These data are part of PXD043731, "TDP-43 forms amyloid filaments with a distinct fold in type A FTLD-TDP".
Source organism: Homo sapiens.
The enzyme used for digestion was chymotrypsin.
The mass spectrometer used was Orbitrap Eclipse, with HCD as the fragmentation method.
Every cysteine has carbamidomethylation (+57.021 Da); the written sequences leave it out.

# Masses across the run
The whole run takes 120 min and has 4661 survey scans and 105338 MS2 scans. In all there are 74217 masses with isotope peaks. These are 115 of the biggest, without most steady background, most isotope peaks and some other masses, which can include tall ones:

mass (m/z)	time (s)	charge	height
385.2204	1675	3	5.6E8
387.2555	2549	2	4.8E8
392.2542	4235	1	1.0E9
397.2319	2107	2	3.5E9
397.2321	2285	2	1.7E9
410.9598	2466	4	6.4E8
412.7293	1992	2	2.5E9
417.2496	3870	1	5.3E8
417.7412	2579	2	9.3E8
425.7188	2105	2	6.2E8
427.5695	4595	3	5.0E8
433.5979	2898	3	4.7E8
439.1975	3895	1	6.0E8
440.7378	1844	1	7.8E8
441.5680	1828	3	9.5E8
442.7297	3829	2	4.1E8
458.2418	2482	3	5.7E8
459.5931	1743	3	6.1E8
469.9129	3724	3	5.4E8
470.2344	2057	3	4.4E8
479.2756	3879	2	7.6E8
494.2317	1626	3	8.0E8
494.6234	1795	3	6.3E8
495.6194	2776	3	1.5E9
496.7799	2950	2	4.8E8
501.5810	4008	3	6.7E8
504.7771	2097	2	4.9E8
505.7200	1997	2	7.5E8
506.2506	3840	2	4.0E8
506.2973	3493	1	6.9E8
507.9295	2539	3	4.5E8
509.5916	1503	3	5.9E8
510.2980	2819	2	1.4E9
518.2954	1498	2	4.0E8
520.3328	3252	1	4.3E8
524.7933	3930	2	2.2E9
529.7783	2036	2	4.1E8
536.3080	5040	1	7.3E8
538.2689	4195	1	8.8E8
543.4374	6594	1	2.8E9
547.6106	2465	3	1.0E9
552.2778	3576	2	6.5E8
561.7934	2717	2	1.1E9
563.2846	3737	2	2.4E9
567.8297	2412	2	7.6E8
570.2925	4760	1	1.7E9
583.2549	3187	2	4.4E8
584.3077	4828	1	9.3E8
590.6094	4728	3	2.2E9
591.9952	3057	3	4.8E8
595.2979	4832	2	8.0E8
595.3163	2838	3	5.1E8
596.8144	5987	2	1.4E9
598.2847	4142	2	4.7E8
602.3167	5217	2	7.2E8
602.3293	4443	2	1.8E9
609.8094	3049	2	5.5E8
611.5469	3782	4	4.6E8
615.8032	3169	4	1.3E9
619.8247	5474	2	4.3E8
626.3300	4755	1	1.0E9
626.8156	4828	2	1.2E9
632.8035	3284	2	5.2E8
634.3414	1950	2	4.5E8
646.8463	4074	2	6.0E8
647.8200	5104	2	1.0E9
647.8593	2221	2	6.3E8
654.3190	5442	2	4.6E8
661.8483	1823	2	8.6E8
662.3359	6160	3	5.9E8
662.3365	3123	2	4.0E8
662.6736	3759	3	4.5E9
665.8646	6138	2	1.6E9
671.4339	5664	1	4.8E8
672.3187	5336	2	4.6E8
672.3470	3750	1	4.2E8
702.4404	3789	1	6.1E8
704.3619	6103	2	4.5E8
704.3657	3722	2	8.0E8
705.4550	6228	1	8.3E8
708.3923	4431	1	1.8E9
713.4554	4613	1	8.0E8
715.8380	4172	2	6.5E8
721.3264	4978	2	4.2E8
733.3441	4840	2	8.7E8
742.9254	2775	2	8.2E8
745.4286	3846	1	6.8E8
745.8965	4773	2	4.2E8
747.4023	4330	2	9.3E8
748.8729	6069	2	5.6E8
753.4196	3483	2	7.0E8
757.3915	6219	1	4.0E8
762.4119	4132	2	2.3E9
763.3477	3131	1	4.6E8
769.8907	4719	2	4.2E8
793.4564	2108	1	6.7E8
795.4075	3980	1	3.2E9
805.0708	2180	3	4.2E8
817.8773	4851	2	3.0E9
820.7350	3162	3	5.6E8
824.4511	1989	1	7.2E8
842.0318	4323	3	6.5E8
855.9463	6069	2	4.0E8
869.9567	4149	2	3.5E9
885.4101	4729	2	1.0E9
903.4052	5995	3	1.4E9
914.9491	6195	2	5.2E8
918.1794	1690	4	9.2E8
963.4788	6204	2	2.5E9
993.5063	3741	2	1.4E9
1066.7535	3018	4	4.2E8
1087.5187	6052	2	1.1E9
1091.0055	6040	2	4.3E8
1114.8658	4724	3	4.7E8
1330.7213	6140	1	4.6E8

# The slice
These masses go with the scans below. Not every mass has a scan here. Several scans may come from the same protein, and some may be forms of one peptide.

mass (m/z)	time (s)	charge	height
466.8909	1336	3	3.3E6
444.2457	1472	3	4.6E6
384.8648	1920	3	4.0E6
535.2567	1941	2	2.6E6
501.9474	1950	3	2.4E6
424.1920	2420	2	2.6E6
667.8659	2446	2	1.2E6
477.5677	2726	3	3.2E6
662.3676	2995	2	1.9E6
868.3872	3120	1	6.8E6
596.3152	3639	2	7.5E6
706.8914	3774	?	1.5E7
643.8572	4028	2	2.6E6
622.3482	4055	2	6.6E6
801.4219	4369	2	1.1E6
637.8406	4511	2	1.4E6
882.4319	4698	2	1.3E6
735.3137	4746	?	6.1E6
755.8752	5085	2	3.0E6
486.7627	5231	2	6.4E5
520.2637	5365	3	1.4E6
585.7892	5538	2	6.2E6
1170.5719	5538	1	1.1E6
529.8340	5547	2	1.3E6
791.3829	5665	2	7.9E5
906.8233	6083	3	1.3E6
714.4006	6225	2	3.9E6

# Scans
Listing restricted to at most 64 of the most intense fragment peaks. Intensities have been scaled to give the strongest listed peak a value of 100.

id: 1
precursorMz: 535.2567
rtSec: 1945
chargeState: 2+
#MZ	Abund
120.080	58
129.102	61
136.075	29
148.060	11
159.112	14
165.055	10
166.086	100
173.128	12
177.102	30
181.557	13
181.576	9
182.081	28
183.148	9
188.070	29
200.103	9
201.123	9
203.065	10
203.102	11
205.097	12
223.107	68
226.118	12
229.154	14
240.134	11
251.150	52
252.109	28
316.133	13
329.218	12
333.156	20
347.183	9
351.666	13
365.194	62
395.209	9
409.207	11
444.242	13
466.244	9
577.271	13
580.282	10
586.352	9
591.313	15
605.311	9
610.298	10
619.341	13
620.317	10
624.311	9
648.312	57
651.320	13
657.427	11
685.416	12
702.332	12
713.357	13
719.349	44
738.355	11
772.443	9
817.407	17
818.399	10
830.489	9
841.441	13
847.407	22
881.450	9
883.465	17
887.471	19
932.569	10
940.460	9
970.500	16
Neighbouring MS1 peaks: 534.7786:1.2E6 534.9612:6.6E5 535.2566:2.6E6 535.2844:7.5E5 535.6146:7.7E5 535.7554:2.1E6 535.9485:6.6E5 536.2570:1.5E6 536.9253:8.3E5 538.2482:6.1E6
Fragment annotation: 166.086 is y_1 +F; 223.107 is y_2 +G; 251.150 is b_2 +LH; 365.194 is b_3 +N; 577.271 is b_5 +PD; 648.312 is b_6 +A; 719.349 is b_7 +A; 847.407 is b_8 +Q; 205.097 is y_2-H2O; 333.156 is y_3-H2O; 347.183 is b_3-H2O; 444.242 is b_4-H2O; 351.666 is b_7-NH3++; 620.317 is a_6; 200.103 is int AQ; 252.109 is int HN; 120.080 is Imm-F
Candidate peptides: {"LHNPDAAQGF": 0.99}
Source protein: Methanethiol oxidase (SELENBP1, Q13228)

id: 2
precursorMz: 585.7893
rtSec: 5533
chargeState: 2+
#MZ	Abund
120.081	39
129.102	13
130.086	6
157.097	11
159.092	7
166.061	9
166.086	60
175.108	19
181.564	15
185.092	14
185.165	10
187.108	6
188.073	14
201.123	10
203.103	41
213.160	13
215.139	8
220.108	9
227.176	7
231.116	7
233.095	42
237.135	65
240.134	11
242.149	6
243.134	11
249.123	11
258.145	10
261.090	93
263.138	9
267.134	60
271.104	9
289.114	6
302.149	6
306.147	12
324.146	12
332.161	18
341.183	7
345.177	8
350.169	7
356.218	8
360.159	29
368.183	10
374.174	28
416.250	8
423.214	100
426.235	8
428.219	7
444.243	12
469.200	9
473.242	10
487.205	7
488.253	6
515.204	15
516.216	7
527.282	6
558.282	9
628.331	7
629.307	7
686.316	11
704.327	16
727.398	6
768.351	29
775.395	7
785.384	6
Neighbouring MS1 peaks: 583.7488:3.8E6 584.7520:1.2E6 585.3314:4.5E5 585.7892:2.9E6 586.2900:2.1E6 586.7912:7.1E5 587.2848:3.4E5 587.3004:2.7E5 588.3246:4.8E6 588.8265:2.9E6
Fragment annotation: 166.086 is y_1 +F; 267.134 is y_2 +T; 368.183 is y_3 +T; 261.090 is b_2 +ME; 360.159 is b_3 +V; 704.327 is b_7; 249.123 is y_2-H2O; 350.169 is y_3-H2O; 516.216 is b_5-H2O; 686.316 is b_7-H2O; 785.384 is b_8-H2O; 233.095 is a_2; 332.161 is a_3; 240.134 is int SLG-H2O; 258.145 is int SLG; 345.177 is int SSLG; 120.081 is Imm-F
Candidate peptides: {"MEVSSLGVTTF": 0.99}
Source protein: G-protein coupled receptor 37-like 1 (GPR37L1, O60883)

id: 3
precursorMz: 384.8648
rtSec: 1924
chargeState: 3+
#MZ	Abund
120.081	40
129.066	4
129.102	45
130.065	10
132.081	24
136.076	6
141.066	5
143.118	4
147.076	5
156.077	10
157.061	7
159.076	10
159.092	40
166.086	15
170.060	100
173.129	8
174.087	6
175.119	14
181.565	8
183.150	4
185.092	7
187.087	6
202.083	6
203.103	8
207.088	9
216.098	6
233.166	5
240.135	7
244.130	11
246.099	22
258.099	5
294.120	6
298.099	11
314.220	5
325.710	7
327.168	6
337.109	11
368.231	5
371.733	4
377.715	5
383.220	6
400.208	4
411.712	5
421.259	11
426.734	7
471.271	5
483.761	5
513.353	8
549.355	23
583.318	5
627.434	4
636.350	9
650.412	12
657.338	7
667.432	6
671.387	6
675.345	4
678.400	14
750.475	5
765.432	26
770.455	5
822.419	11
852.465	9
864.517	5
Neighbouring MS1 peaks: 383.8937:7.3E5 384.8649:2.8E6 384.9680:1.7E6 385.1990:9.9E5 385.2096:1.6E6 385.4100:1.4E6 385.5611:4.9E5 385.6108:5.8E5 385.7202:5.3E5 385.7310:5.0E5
Fragment annotation: 166.086 is y_1 +F; 421.259 is y_3 +RV; 549.355 is y_4 +K; 678.400 is y_5 +E; 765.432 is y_6 +S; 383.220 is y_6++; 852.465 is y_7 +S; 426.734 is y_7++; 483.761 is y_8++ +N; 120.081 is Imm-F; 159.092 is Imm-W
Candidate peptides: {"WNSSEKRVF": 0.99}
Source protein: E3 ubiquitin-protein ligase listerin (LTN1, O94822)

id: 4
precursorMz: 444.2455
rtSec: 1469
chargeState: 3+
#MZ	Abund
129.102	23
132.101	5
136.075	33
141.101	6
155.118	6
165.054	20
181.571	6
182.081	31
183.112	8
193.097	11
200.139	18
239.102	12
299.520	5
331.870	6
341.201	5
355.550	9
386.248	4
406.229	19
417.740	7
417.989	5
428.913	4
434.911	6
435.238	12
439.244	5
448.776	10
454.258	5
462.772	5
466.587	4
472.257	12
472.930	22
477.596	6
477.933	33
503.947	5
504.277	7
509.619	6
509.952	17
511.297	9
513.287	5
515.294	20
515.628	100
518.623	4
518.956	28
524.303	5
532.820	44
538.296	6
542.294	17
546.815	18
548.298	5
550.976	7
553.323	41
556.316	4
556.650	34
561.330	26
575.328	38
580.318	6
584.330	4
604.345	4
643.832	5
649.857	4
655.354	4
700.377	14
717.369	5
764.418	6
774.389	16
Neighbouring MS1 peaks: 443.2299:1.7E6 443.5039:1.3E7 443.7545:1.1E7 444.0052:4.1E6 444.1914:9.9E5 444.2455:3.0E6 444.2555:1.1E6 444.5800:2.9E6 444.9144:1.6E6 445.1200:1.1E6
Fragment annotation: 182.081 is y_1 +Y; 239.102 is y_2 +G; 386.248 is b_3 +RTK; 655.354 is b_6 +GPD; 406.229 is b_7++ +R; 462.772 is b_8++ +L; 511.297 is b_9++ +P; 546.815 is b_10++ +A; 575.328 is b_11++ +G; 454.258 is b_8-NH3++; 136.075 is Imm-Y
Candidate peptides: {"RTKGPDRLPAGY": 0.99}
Source protein: Protein-arginine deiminase type-2 (PADI2, Q9Y2J8)

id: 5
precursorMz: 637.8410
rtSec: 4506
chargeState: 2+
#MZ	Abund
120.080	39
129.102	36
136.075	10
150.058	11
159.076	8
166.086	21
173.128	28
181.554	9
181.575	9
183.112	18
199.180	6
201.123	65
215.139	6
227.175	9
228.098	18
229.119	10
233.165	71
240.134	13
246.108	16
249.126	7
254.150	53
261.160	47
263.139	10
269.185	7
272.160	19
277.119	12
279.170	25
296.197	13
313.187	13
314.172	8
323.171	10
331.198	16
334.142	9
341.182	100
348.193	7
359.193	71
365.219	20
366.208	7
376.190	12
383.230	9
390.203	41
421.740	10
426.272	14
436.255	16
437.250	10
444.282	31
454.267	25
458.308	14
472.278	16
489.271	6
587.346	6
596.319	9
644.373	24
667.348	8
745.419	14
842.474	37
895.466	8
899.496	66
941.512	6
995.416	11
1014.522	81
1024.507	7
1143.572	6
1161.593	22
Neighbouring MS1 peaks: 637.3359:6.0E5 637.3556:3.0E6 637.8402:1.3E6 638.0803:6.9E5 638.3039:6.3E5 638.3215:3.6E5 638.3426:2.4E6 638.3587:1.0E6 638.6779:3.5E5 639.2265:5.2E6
Fragment annotation: 458.308 is y_4; 587.346 is y_5 +E; 644.373 is y_6 +G; 745.419 is y_7 +T; 842.474 is y_8 +P; 421.740 is y_8++; 899.496 is y_9 +G; 1014.522 is y_10 +D; 1161.593 is y_11 +F; 261.160 is b_2 +IF; 376.190 is b_3 +D; 1143.572 is b_11; 227.175 is y_2-H2O; 233.165 is a_2; 348.193 is a_3; 120.080 is Imm-F
Candidate peptides: {"IFDGPTGEGRLL": 0.99}
Source protein: WD repeat-containing protein 36 (WDR36, Q8NI36)

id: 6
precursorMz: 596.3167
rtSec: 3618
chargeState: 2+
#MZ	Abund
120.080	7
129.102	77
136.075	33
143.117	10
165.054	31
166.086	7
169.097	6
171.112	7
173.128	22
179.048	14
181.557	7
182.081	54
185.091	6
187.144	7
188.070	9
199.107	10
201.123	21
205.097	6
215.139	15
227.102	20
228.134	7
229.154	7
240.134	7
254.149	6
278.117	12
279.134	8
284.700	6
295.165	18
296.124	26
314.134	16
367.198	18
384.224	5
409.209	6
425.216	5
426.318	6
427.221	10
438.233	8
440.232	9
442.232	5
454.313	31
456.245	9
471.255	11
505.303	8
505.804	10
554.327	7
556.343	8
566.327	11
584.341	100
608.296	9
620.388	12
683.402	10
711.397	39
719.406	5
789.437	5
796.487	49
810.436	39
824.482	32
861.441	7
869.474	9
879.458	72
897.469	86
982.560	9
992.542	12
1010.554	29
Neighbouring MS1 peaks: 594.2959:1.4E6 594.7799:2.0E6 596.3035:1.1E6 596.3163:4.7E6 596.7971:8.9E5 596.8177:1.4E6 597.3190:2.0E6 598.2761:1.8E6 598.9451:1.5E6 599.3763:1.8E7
Fragment annotation: 182.081 is y_1 +Y; 295.165 is y_2 +L; 608.296 is y_5 +PES; 384.224 is b_4; 471.255 is b_5 +S; 584.341 is b_6 +L; 810.436 is b_8 +PE; 897.469 is b_9 +S; 1010.554 is b_10 +L; 861.441 is y_8-H2O; 367.198 is b_4-NH3; 566.327 is b_6-H2O; 440.232 is b_9-H2O++; 992.542 is b_10-H2O; 556.343 is a_6; 869.474 is a_9; 982.560 is a_10; 173.128 is int SL-CO; 185.091 is int PS; 199.107 is int PE-CO; 201.123 is int SL; 227.102 is int PE; 296.124 is int PES-H2O; 314.134 is int PES; 427.221 is int SLPE; 456.245 is int PSASL; 136.075 is Imm-Y
Candidate peptides: {"KPSASLPESLY": 0.98}
Source protein: G-protein coupled receptor 37-like 1 (GPR37L1, O60883)

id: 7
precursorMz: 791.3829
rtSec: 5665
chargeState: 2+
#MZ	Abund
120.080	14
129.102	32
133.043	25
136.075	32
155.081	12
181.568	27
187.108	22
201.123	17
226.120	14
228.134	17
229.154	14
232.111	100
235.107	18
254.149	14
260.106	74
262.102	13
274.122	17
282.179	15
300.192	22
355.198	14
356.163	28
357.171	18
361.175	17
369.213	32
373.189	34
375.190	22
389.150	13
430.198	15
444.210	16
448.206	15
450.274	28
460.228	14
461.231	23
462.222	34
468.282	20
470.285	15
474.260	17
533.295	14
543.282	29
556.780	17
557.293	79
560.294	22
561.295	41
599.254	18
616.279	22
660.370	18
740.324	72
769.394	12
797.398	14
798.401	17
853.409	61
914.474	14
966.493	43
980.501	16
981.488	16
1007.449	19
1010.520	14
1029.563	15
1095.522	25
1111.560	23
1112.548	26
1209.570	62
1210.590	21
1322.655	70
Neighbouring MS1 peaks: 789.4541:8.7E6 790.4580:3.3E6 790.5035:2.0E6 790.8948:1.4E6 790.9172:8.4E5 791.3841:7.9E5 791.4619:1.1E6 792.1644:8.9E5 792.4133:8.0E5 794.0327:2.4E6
Fragment annotation: 740.324 is y_6; 853.409 is y_7 +L; 966.493 is y_8 +I; 1095.522 is y_9 +E; 1209.570 is y_10 +N; 1322.655 is y_11 +L; 260.106 is b_2 +CV; 373.189 is b_3 +L; 616.279 is b_5 +NE; 599.254 is b_5-NH3; 1111.560 is b_10-H2O; 1112.548 is b_10-NH3; 133.043 is a_1; 232.111 is a_2; 228.134 is int LN; 136.075 is Imm-Y
Candidate peptides: {"CVLNEILGTERDY": 0.99}
Source protein: Phosphatidylinositol 3,4,5-trisphosphate-dependent Rac exchanger 1 protein (PREX1, Q8TCU6)

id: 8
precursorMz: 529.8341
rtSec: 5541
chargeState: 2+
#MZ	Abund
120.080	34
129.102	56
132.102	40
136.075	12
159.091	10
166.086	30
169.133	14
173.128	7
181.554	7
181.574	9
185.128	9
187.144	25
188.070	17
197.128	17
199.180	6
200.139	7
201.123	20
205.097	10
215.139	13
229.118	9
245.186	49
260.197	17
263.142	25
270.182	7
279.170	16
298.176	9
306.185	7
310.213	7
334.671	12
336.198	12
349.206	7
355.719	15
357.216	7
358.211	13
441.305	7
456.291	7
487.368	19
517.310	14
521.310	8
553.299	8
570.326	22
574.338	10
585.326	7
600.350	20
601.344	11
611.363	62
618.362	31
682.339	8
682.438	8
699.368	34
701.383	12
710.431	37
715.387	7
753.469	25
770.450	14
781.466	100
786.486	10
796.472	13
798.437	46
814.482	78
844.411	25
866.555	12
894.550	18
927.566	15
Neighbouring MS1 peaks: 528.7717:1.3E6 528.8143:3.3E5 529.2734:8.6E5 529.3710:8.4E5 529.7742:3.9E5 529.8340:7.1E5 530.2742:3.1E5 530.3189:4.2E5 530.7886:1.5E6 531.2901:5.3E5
Fragment annotation: 132.102 is y_1 +L; 245.186 is y_2 +L; 441.305 is y_4 +PV; 517.310 is b_5; 618.362 is b_6 +T; 358.211 is b_7++ +P; 814.482 is b_8 +V; 927.566 is b_9 +L; 600.350 is b_6-H2O; 349.206 is b_7-H2O++; 796.472 is b_8-H2O; 786.486 is a_8; 298.176 is int TPV; 310.213 is int PVL; 120.080 is Imm-F
Candidate peptides: {"FKGAITPVLL": 0.98}
Source protein: G-protein coupled receptor 37-like 1 (GPR37L1, O60883)

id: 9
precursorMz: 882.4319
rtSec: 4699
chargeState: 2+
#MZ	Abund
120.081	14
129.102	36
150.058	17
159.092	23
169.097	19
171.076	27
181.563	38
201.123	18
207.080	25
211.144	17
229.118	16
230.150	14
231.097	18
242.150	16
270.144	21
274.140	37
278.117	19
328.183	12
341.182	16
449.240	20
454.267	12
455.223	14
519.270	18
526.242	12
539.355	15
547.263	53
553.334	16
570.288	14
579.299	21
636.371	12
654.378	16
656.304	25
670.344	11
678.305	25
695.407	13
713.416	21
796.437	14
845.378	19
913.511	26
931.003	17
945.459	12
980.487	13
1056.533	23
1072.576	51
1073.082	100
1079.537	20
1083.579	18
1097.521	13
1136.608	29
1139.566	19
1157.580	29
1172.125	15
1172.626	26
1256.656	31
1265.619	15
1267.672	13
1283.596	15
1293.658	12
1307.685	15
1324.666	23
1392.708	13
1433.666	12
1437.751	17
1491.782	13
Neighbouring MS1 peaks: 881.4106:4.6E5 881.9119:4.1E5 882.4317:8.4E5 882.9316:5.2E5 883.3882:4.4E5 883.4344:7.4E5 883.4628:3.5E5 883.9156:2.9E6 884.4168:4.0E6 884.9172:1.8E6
Fragment annotation: 150.058 is y_1 +M; 207.080 is y_2 +G; 278.117 is y_3 +A; 230.150 is b_2 +KT; 539.355 is b_5 +PLV; 713.416 is b_7 +SS; 1056.533 is b_10 +PMD; 1157.580 is b_11 +T; 579.299 is b_11++; 1256.656 is b_12 +V; 695.407 is b_7-H2O; 1139.566 is b_11-H2O; 570.288 is b_11-H2O++; 670.344 is b_13-H2O++; 274.140 is int VSS
Candidate peptides: {"KTPLVSSPMDTVTEAGM": 0.99}
Source protein: Inosine-5'-monophosphate dehydrogenase 2 (IMPDH2, P12268)

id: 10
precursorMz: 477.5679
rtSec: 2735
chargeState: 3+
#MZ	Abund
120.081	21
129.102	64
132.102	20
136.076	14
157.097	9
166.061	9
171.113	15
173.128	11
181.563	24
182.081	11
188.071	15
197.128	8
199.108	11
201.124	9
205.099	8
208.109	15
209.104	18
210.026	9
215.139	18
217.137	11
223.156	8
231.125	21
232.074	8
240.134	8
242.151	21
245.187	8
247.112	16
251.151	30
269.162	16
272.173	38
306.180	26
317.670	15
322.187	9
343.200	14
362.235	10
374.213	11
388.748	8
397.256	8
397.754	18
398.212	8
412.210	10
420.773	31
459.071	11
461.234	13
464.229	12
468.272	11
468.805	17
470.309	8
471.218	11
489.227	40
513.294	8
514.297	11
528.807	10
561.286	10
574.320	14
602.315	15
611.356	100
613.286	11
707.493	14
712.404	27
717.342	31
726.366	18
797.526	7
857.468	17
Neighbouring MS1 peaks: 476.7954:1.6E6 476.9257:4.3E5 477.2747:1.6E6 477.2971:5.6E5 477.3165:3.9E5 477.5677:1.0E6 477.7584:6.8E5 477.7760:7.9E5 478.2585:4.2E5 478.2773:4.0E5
Fragment annotation: 132.102 is y_1 +L; 269.162 is y_2 +H; 397.256 is y_3 +K; 489.227 is b_5; 602.315 is b_6 +L; 717.342 is b_7 +D; 251.151 is y_2-H2O; 471.218 is b_5-H2O; 461.234 is a_5; 574.320 is a_6
Candidate peptides: {"RGMGSLDAMDKHL": 0.90}
Source protein: Inosine-5'-monophosphate dehydrogenase 2 (IMPDH2, P12268)

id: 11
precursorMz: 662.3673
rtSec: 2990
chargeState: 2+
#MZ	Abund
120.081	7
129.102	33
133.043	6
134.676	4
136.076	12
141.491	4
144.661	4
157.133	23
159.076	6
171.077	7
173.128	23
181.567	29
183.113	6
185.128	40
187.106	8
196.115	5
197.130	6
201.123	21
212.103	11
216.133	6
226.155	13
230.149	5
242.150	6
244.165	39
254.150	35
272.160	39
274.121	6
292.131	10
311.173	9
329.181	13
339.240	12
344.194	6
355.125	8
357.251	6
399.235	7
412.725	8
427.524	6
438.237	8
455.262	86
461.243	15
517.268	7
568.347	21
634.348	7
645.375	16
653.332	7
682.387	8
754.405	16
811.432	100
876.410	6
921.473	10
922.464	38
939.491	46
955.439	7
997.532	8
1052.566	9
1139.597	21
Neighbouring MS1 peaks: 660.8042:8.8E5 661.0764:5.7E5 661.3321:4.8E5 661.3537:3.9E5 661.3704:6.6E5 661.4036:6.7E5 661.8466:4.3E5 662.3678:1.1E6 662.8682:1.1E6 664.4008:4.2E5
Fragment annotation: 244.165 is y_2 +PK; 455.262 is y_4 +PN; 568.347 is y_5 +L; 754.405 is y_7 +GE; 811.432 is y_8 +G; 939.491 is y_9 +Q; 1052.566 is y_10 +L; 1139.597 is y_11 +S; 185.128 is b_2 +LA; 272.160 is b_3 +S; 129.102 is y_1-H2O; 226.155 is y_2-H2O; 438.237 is y_4-NH3; 921.473 is y_9-H2O; 922.464 is y_9-NH3; 461.243 is y_9-H2O++; 254.150 is b_3-H2O; 157.133 is a_2; 159.076 is int AS; 173.128 is int SL-CO; 183.113 is int SL-H2O; 201.123 is int SL; 212.103 is int PN; 242.150 is int LQ; 311.173 is int SLQ-H2O; 329.181 is int SLQ
Candidate peptides: {"LASLQGGELPNPK": 0.99}
Source protein: Rho guanine nucleotide exchange factor TIAM2 (TIAM2, Q8IVF5) (or a close relative)

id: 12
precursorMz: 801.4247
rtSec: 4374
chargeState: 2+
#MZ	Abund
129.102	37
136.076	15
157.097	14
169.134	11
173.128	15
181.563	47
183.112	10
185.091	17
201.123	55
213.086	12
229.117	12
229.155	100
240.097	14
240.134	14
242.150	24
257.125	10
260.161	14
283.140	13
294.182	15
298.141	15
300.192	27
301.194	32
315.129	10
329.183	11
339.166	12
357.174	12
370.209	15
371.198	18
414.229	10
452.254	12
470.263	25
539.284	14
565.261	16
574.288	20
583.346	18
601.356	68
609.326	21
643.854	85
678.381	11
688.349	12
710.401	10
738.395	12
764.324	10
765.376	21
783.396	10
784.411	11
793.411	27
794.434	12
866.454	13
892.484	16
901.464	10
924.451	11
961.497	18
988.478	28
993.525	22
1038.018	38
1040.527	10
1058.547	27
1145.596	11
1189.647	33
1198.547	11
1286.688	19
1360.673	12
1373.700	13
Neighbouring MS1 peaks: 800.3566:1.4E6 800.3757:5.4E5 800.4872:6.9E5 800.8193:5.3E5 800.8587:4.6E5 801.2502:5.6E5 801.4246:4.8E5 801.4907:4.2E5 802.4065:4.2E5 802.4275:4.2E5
Fragment annotation: 229.155 is y_2 +PL; 678.381 is y_6; 793.411 is y_7 +N[Deamidated]; 892.484 is y_8 +V; 993.525 is y_9 +T; 1189.647 is y_11 +PV; 1286.688 is y_12 +P; 643.854 is y_12++; 229.117 is b_2 +EV; 609.326 is b_6; 924.451 is b_9 +TVN[Deamidated]; 1373.700 is b_13; 298.141 is b_3-H2O; 201.123 is a_2; 294.182 is int PPV; 300.192 is int VTV; 136.076 is Imm-Y
Candidate peptides: {"EVSPPVTVN[Deamidated]GKTYPL": 0.99}
Source protein: Protein-arginine deiminase type-2 (PADI2, Q9Y2J8)

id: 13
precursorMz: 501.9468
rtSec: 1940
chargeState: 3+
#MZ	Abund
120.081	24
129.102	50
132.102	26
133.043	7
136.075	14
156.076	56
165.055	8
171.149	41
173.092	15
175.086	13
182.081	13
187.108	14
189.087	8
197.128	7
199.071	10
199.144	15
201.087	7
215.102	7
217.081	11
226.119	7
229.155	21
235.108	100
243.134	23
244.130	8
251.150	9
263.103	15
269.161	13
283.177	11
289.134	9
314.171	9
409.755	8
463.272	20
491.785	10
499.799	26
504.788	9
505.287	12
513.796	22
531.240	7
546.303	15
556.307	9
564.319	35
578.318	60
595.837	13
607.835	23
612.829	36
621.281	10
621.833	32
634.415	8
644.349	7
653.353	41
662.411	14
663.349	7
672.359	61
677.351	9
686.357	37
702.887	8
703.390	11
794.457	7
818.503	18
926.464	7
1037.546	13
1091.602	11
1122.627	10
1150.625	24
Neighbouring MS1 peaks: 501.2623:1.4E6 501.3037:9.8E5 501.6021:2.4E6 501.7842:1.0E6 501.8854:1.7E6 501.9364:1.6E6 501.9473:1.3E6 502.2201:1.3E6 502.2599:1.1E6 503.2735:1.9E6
Fragment annotation: 156.076 is y_1 +H; 269.161 is y_2 +L; 283.177 is y_5++ +APK; 818.503 is y_7 +PR; 409.755 is y_7++; 1091.602 is y_10 +GSE; 546.303 is y_10++; 595.837 is y_11++ +V; 653.353 is y_12++ +D; 702.887 is y_13++ +V; 199.144 is b_2 +VV; 314.171 is b_3 +D; 251.150 is y_2-H2O; 644.349 is y_12-H2O++; 171.149 is a_2; 226.119 is int VGS-H2O; 244.130 is int VGS; 703.390 is y_13++ iso1
Candidate peptides: {"VVDVGSEPRAPKLH": 0.99}
Source protein: Methanethiol oxidase (SELENBP1, Q13228)

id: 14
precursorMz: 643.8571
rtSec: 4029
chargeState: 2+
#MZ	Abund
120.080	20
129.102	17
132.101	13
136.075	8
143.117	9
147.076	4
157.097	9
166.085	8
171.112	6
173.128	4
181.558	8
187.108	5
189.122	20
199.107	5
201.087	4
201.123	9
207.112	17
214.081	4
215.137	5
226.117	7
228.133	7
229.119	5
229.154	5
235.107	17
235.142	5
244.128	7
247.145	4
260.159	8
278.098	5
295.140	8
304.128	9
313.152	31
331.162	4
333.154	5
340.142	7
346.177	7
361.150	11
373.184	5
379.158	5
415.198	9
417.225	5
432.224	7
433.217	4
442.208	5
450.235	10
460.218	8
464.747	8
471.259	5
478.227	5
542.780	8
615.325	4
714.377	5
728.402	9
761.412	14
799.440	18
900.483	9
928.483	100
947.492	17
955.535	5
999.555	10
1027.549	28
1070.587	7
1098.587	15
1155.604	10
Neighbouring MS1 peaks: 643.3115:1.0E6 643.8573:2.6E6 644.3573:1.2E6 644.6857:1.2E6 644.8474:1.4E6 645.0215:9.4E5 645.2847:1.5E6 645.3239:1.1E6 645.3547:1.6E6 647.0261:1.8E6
Fragment annotation: 132.101 is y_1 +L; 189.122 is y_2 +G; 260.159 is y_3 +A; 187.108 is b_2 +SV; 471.259 is b_4 +QR; 615.325 is b_6 +GS; 728.402 is b_7 +L; 799.440 is b_8 +A; 928.483 is b_9 +E; 464.747 is b_9++; 1027.549 is b_10 +V; 1098.587 is b_11 +A; 1155.604 is b_12 +G; 171.112 is y_2-H2O; 900.483 is a_9; 999.555 is a_10; 1070.587 is a_11; 228.133 is int VAG
Candidate peptides: {"SVQRGSLAEVAGL": 0.99}
Source protein: Phosphatidylinositol 3,4,5-trisphosphate-dependent Rac exchanger 1 protein (PREX1, Q8TCU6)

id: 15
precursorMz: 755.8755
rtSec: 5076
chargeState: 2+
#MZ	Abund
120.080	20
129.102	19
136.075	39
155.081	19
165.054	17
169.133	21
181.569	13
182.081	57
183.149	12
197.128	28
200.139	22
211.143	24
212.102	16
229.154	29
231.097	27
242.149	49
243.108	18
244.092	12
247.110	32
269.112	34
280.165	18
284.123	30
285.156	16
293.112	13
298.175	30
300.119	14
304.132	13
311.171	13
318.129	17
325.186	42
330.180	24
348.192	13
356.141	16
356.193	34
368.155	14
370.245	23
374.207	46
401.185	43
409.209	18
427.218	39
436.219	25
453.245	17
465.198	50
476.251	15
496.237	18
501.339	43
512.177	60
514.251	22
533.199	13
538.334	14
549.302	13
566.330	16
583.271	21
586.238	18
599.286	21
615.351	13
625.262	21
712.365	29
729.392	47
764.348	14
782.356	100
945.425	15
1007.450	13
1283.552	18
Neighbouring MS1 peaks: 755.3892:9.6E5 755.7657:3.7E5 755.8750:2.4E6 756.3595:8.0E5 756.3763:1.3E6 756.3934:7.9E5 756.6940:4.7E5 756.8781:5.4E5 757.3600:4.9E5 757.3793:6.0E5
Fragment annotation: 182.081 is y_1 +Y; 269.112 is y_2 +S; 356.141 is y_3 +S; 586.238 is y_5 +TE; 782.356 is y_7 +PV; 945.425 is y_8 +Y; 242.149 is b_2 +IQ; 356.193 is b_3 +N; 453.245 is b_4 +P; 566.330 is b_5 +L; 729.392 is b_6 +Y; 764.348 is y_7-H2O; 436.219 is b_4-NH3; 549.302 is b_5-NH3; 712.365 is b_6-NH3; 538.334 is a_5; 280.165 is int PVT-H2O; 298.175 is int PVT; 300.119 is int TES-H2O; 318.129 is int TES; 325.186 is int NPL; 374.207 is int PLY; 427.218 is int PVTE; 514.251 is int PVTES; 136.075 is Imm-Y
Candidate peptides: {"IQNPLYPVTESSY": 0.99}
Source protein: G-protein coupled receptor 37-like 1 (GPR37L1, O60883)

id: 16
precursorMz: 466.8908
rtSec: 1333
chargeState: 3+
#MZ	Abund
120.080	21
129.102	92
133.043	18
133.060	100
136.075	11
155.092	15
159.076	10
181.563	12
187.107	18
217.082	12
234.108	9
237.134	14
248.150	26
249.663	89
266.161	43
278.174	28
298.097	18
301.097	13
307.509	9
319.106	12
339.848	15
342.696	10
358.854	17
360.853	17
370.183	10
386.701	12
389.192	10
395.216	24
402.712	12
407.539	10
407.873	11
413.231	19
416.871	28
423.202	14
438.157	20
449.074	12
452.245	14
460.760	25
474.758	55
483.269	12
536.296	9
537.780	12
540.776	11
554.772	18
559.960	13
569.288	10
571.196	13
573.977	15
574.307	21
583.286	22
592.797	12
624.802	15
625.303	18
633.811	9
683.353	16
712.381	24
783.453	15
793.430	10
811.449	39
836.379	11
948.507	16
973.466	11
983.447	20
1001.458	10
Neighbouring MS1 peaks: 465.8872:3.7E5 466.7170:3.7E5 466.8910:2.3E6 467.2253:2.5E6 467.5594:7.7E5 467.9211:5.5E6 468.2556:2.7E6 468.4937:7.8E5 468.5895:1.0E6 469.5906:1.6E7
Fragment annotation: 133.060 is y_1 +N; 234.108 is y_2 +T; 266.161 is b_2 +HK; 413.231 is b_3 +F; 712.381 is b_6 +LGE; 811.449 is b_7 +V; 948.507 is b_8 +H; 474.758 is b_8++; 554.772 is b_9++ +C; 583.286 is b_10++ +G; 633.811 is b_11++ +T; 217.082 is y_2-NH3; 571.196 is y_5-NH3; 248.150 is b_2-H2O; 395.216 is b_3-H2O; 793.430 is b_7-H2O; 624.802 is b_11-H2O++; 625.303 is b_11-NH3++; 783.453 is a_7; 301.097 is int CGT-H2O; 319.106 is int CGT; 423.202 is int GEVH; 120.080 is Imm-F; 133.043 is Imm-C(cam)
Candidate peptides: {"HKFLGEVHCGTN": 0.99}
Source protein: Protein-arginine deiminase type-2 (PADI2, Q9Y2J8)

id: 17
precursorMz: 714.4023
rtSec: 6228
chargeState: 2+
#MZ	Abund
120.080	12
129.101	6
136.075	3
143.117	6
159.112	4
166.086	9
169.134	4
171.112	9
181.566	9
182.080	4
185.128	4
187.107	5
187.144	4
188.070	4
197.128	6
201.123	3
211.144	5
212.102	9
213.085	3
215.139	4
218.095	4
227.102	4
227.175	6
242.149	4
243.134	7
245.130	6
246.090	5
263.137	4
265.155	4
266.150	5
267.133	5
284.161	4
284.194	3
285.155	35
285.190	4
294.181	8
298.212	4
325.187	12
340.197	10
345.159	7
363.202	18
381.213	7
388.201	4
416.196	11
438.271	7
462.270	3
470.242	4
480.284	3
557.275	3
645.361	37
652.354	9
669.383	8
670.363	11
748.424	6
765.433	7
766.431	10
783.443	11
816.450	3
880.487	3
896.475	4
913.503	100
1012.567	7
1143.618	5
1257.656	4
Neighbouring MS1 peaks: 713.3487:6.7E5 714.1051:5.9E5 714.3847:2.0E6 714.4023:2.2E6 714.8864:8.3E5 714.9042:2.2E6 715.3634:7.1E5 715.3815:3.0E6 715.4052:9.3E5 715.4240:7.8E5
Fragment annotation: 166.086 is y_1 +F; 265.155 is y_2 +V; 645.361 is y_6; 245.130 is b_2 +IM; 557.275 is b_5 +TPN; 670.363 is b_6 +I; 783.443 is b_7 +L; 880.487 is b_8 +P; 652.354 is b_6-H2O; 765.433 is b_7-H2O; 266.150 is int PVS-H2O; 284.161 is int PVS; 294.181 is int PPV; 325.187 is int PNI; 381.213 is int PPVS; 438.271 is int PNIL; 480.284 is int PPVSV; 120.080 is Imm-F
Candidate peptides: {"IMTPNILPPVSVF": 0.99}
Source protein: Protein-arginine deiminase type-2 (PADI2, Q9Y2J8)

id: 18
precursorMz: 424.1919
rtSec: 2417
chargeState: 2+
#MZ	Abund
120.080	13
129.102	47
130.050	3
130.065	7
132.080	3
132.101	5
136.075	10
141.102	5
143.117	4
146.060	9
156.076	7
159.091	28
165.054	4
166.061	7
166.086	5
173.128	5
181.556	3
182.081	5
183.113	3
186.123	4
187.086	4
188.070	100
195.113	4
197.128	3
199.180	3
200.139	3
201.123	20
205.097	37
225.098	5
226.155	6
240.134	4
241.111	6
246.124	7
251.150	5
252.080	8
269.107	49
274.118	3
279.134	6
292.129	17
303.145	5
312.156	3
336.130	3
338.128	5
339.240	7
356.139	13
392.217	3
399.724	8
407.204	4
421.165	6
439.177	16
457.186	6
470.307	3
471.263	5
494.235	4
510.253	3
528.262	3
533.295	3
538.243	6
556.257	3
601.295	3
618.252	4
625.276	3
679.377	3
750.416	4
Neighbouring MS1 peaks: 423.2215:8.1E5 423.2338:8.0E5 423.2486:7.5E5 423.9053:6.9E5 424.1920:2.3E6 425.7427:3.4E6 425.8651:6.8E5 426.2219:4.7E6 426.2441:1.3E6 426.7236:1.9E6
Fragment annotation: 205.097 is y_1 +W; 292.129 is y_2 +S; 269.107 is b_2 +MH; 356.139 is b_3 +S; 457.186 is b_4 +T; 556.257 is b_5 +V; 187.086 is y_1-H2O; 274.118 is y_2-H2O; 338.128 is b_3-H2O; 439.177 is b_4-H2O; 538.243 is b_5-H2O; 625.276 is b_6-H2O; 241.111 is a_2; 528.262 is a_5; 159.091 is Imm-W
Candidate peptides: {"MHSTVSW": 0.90}
Source protein: Rho guanine nucleotide exchange factor TIAM2 (TIAM2, Q8IVF5)

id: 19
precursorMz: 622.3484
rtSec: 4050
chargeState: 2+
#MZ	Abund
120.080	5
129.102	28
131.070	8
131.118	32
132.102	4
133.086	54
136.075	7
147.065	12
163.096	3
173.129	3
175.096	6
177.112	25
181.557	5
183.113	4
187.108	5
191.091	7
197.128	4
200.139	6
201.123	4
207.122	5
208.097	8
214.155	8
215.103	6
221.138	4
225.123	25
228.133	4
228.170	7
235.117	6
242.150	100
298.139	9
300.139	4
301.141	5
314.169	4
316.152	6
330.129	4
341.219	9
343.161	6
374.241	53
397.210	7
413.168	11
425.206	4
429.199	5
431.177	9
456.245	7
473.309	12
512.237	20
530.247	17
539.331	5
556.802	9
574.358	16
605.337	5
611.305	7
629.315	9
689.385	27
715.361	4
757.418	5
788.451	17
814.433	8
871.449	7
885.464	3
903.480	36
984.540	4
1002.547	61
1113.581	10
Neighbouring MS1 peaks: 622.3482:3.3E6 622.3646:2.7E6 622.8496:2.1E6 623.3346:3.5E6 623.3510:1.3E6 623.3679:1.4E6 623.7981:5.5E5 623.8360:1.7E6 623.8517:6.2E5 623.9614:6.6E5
Fragment annotation: 132.102 is y_1 +L; 374.241 is y_4 +KGG; 473.309 is y_5 +V; 574.358 is y_6 +T; 689.385 is y_7 +D; 788.451 is y_8 +V; 903.480 is y_9 +D; 1002.547 is y_10 +V; 242.150 is b_2 +LQ; 341.219 is b_3 +V; 456.245 is b_4 +D; 556.802 is b_11++; 228.133 is y_3-H2O; 885.464 is y_9-H2O; 984.540 is y_10-H2O; 1113.581 is y_11-NH3; 225.123 is b_2-NH3; 214.155 is a_2; 173.129 is int TV-CO; 183.113 is int TV-H2O; 187.108 is int VD-CO; 201.123 is int TV; 215.103 is int VD; 228.170 is int VK; 298.139 is int VDT-H2O; 314.169 is int VDV; 316.152 is int VDT; 330.129 is int DVD; 343.161 is int QVD; 429.199 is int VDVD; 431.177 is int DVDT
Candidate peptides: {"LQVDVDTVKGGL": 0.99}
Source protein: Methanethiol oxidase (SELENBP1, Q13228)

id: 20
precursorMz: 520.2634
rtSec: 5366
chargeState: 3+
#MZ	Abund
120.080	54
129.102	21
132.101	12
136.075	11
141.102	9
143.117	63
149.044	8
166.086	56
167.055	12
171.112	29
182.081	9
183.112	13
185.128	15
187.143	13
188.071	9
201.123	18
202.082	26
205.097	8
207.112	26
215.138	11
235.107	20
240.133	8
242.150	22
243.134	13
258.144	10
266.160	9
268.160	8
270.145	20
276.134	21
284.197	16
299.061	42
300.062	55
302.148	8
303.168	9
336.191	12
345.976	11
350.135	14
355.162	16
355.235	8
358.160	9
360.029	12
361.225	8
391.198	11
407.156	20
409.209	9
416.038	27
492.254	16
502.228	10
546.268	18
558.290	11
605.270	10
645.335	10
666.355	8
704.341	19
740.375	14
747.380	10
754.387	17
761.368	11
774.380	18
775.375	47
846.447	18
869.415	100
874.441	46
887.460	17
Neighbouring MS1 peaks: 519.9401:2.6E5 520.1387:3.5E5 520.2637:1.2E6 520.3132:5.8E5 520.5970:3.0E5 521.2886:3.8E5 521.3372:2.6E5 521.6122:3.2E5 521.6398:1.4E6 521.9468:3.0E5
Fragment annotation: 166.086 is y_1 +F; 409.209 is y_3 +KD; 546.268 is y_4 +H; 645.335 is y_5 +V; 774.380 is y_6 +E; 887.460 is y_7 +L; 558.290 is y_9++ +DI; 202.082 is b_2 +SN; 391.198 is y_3-H2O; 120.080 is Imm-F
Candidate peptides: {"SNIEDILEVHKDF": 0.99}
Source protein: Phosphatidylinositol 3,4,5-trisphosphate-dependent Rac exchanger 1 protein (PREX1, Q8TCU6)

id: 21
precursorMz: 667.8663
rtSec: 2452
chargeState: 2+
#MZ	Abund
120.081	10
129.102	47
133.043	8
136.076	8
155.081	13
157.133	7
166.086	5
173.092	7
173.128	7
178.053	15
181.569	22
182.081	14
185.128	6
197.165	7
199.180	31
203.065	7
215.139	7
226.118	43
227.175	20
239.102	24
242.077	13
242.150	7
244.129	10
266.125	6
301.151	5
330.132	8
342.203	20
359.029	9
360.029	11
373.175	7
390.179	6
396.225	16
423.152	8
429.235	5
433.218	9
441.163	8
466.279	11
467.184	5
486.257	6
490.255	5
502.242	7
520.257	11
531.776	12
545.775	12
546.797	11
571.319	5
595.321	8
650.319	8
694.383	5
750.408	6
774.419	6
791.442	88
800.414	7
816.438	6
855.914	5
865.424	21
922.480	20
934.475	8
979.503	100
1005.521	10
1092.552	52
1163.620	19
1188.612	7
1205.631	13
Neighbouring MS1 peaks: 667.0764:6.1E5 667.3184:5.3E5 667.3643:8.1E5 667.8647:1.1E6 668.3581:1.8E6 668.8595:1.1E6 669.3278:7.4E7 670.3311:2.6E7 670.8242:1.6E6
Fragment annotation: 166.086 is y_1 +F; 650.319 is y_5; 934.475 is y_8 +GNI; 1005.521 is y_9 +A; 1092.552 is y_10 +S; 1205.631 is y_11 +I; 571.319 is b_6; 1188.612 is y_11-NH3; 120.081 is Imm-F
Candidate peptides: {"KISAGNIQERAF via the M+1 peak": 0.90}
Source protein: Phosphatidylinositol 3,4,5-trisphosphate-dependent Rac exchanger 1 protein (PREX1, Q8TCU6)

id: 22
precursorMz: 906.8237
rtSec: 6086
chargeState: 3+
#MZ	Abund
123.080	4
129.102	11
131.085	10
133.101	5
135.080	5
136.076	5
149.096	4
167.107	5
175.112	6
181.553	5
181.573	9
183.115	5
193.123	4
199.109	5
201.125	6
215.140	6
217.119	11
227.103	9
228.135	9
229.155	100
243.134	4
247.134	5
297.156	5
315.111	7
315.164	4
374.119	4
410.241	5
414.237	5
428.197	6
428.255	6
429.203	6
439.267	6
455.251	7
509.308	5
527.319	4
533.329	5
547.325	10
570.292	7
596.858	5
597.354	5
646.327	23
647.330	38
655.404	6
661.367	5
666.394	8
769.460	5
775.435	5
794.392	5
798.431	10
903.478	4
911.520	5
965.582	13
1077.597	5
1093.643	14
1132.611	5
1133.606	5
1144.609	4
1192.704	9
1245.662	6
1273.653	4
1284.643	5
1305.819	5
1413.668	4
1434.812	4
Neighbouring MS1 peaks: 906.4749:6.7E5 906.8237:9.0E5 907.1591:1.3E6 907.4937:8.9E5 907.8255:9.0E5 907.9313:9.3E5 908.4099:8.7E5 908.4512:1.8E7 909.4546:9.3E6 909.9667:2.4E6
Fragment annotation: 229.155 is y_2 +PL; 455.251 is y_4 +PE; 798.431 is y_7 +KSQ; 911.520 is y_8 +L; 1284.643 is y_11 +DEE; 1413.668 is y_12 +E; 228.135 is b_3 +LGG; 315.164 is b_4 +S; 428.255 is b_5 +I; 527.319 is b_6 +V; 655.404 is b_7 +K; 769.460 is b_9 +GG; 965.582 is b_11 +PV; 1093.643 is b_12 +Q; 547.325 is b_12++; 1192.704 is b_13 +V; 596.858 is b_13++; 1434.812 is b_15 +LE; 775.435 is b_16++ +D; 1132.611 is b_22++; 1245.662 is b_24++ +PE; 297.156 is b_4-H2O; 410.241 is b_5-H2O; 509.308 is b_6-H2O; 199.109 is int PE-CO; 201.125 is int SI; 215.140 is int LE-CO; 227.103 is int PE; 243.134 is int LE; 374.119 is int EDE
Candidate peptides: {"LGGSIVKGGPVQVLEDEELKSQPEPL": 0.99}
Source protein: Methanethiol oxidase (SELENBP1, Q13228)

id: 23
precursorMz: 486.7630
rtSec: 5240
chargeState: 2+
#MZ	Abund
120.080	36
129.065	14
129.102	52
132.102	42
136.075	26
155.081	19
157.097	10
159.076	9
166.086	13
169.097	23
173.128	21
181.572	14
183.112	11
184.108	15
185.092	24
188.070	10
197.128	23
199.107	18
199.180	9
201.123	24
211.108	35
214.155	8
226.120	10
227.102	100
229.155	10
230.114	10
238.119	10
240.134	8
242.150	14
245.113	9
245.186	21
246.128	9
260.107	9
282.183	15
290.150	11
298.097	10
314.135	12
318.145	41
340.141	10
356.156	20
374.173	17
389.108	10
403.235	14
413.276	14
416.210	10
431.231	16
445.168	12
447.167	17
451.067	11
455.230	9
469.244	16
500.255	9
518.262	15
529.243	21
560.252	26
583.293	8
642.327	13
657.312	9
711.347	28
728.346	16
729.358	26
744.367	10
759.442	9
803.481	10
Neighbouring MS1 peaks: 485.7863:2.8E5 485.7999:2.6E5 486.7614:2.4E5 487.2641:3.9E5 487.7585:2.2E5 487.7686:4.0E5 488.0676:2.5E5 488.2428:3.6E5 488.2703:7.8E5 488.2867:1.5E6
Fragment annotation: 132.102 is y_1 +L; 245.186 is y_2 +L; 413.276 is y_4 +PA; 159.076 is b_2 +SA; 447.167 is b_4 +QC; 560.252 is b_5 +I; 657.312 is b_6 +P; 728.346 is b_7 +A
Candidate peptides: {"SAQCIPALL": 0.90}
Source protein: E3 ubiquitin-protein ligase listerin (LTN1, O94822)

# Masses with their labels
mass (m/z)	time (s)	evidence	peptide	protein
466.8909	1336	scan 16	HKFLGEVHCGTN	PADI2
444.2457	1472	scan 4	RTKGPDRLPAGY	PADI2
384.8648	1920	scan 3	WNSSEKRVF	LTN1
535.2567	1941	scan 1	LHNPDAAQGF	SELENBP1
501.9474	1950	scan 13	VVDVGSEPRAPKLH	SELENBP1
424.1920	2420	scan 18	MHSTVSW	TIAM2
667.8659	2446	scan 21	KISAGNIQERAF via the M+1 peak	PREX1
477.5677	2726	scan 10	RGMGSLDAMDKHL	IMPDH2
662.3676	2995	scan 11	LASLQGGELPNPK	TIAM2 (or a close relative)
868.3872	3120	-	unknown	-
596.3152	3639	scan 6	KPSASLPESLY	GPR37L1
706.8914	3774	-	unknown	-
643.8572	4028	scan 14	SVQRGSLAEVAGL	PREX1
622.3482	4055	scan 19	LQVDVDTVKGGL	SELENBP1
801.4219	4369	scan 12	EVSPPVTVN[Deamidated]GKTYPL	PADI2
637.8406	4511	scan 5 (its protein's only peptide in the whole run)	IFDGPTGEGRLL	WDR36 (rests on one peptide)
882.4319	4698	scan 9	KTPLVSSPMDTVTEAGM	IMPDH2
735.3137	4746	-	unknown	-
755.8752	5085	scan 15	IQNPLYPVTESSY	GPR37L1
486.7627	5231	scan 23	SAQCIPALL	LTN1
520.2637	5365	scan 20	SNIEDILEVHKDF	PREX1
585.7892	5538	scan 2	MEVSSLGVTTF	GPR37L1
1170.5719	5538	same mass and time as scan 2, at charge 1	MEVSSLGVTTF	GPR37L1
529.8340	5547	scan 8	FKGAITPVLL	GPR37L1
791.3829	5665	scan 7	CVLNEILGTERDY	PREX1
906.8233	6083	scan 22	LGGSIVKGGPVQVLEDEELKSQPEPL	SELENBP1
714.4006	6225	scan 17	IMTPNILPPVSVF	PADI2

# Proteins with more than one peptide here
- Scans 1, 13, 19 and 22: 4 peptides of Methanethiol oxidase (SELENBP1, Q13228). These scans cover residues 106-119, 256-265, 351-376 and 425-436 of its 472 residues.
- Scans 2, 6, 8 and 15: 4 peptides of G-protein coupled receptor 37-like 1 (GPR37L1, O60883). These scans cover residues 116-128, 209-219, 289-299 and 407-416 of its 481 residues.
- Scans 3 and 23: 2 peptides of E3 ubiquitin-protein ligase listerin (LTN1, O94822). These scans cover residues 1143-1151 and 1583-1591 of its 1766 residues.
- Scans 4, 12, 16 and 17: 4 peptides of Protein-arginine deiminase type-2 (PADI2, Q9Y2J8). These scans cover residues 187-198, 298-310, 412-426 and 639-650 of its 665 residues.
- Scans 7, 14, 20 and 21: 4 peptides of Phosphatidylinositol 3,4,5-trisphosphate-dependent Rac exchanger 1 protein (PREX1, Q8TCU6). These scans cover residues 52-64, 101-113, 280-291 and 650-662 of its 1659 residues.
- Scans 9 and 10: 2 peptides of Inosine-5'-monophosphate dehydrogenase 2 (IMPDH2, P12268). These scans cover residues 62-78 and 412-424 of its 514 residues.
- Scans 11 and 18: 2 peptides of Rho guanine nucleotide exchange factor TIAM2 (TIAM2, Q8IVF5). These scans cover residues 698-710 and 1328-1334 of its 1701 residues. 1 of the peptides could also come from a close relative.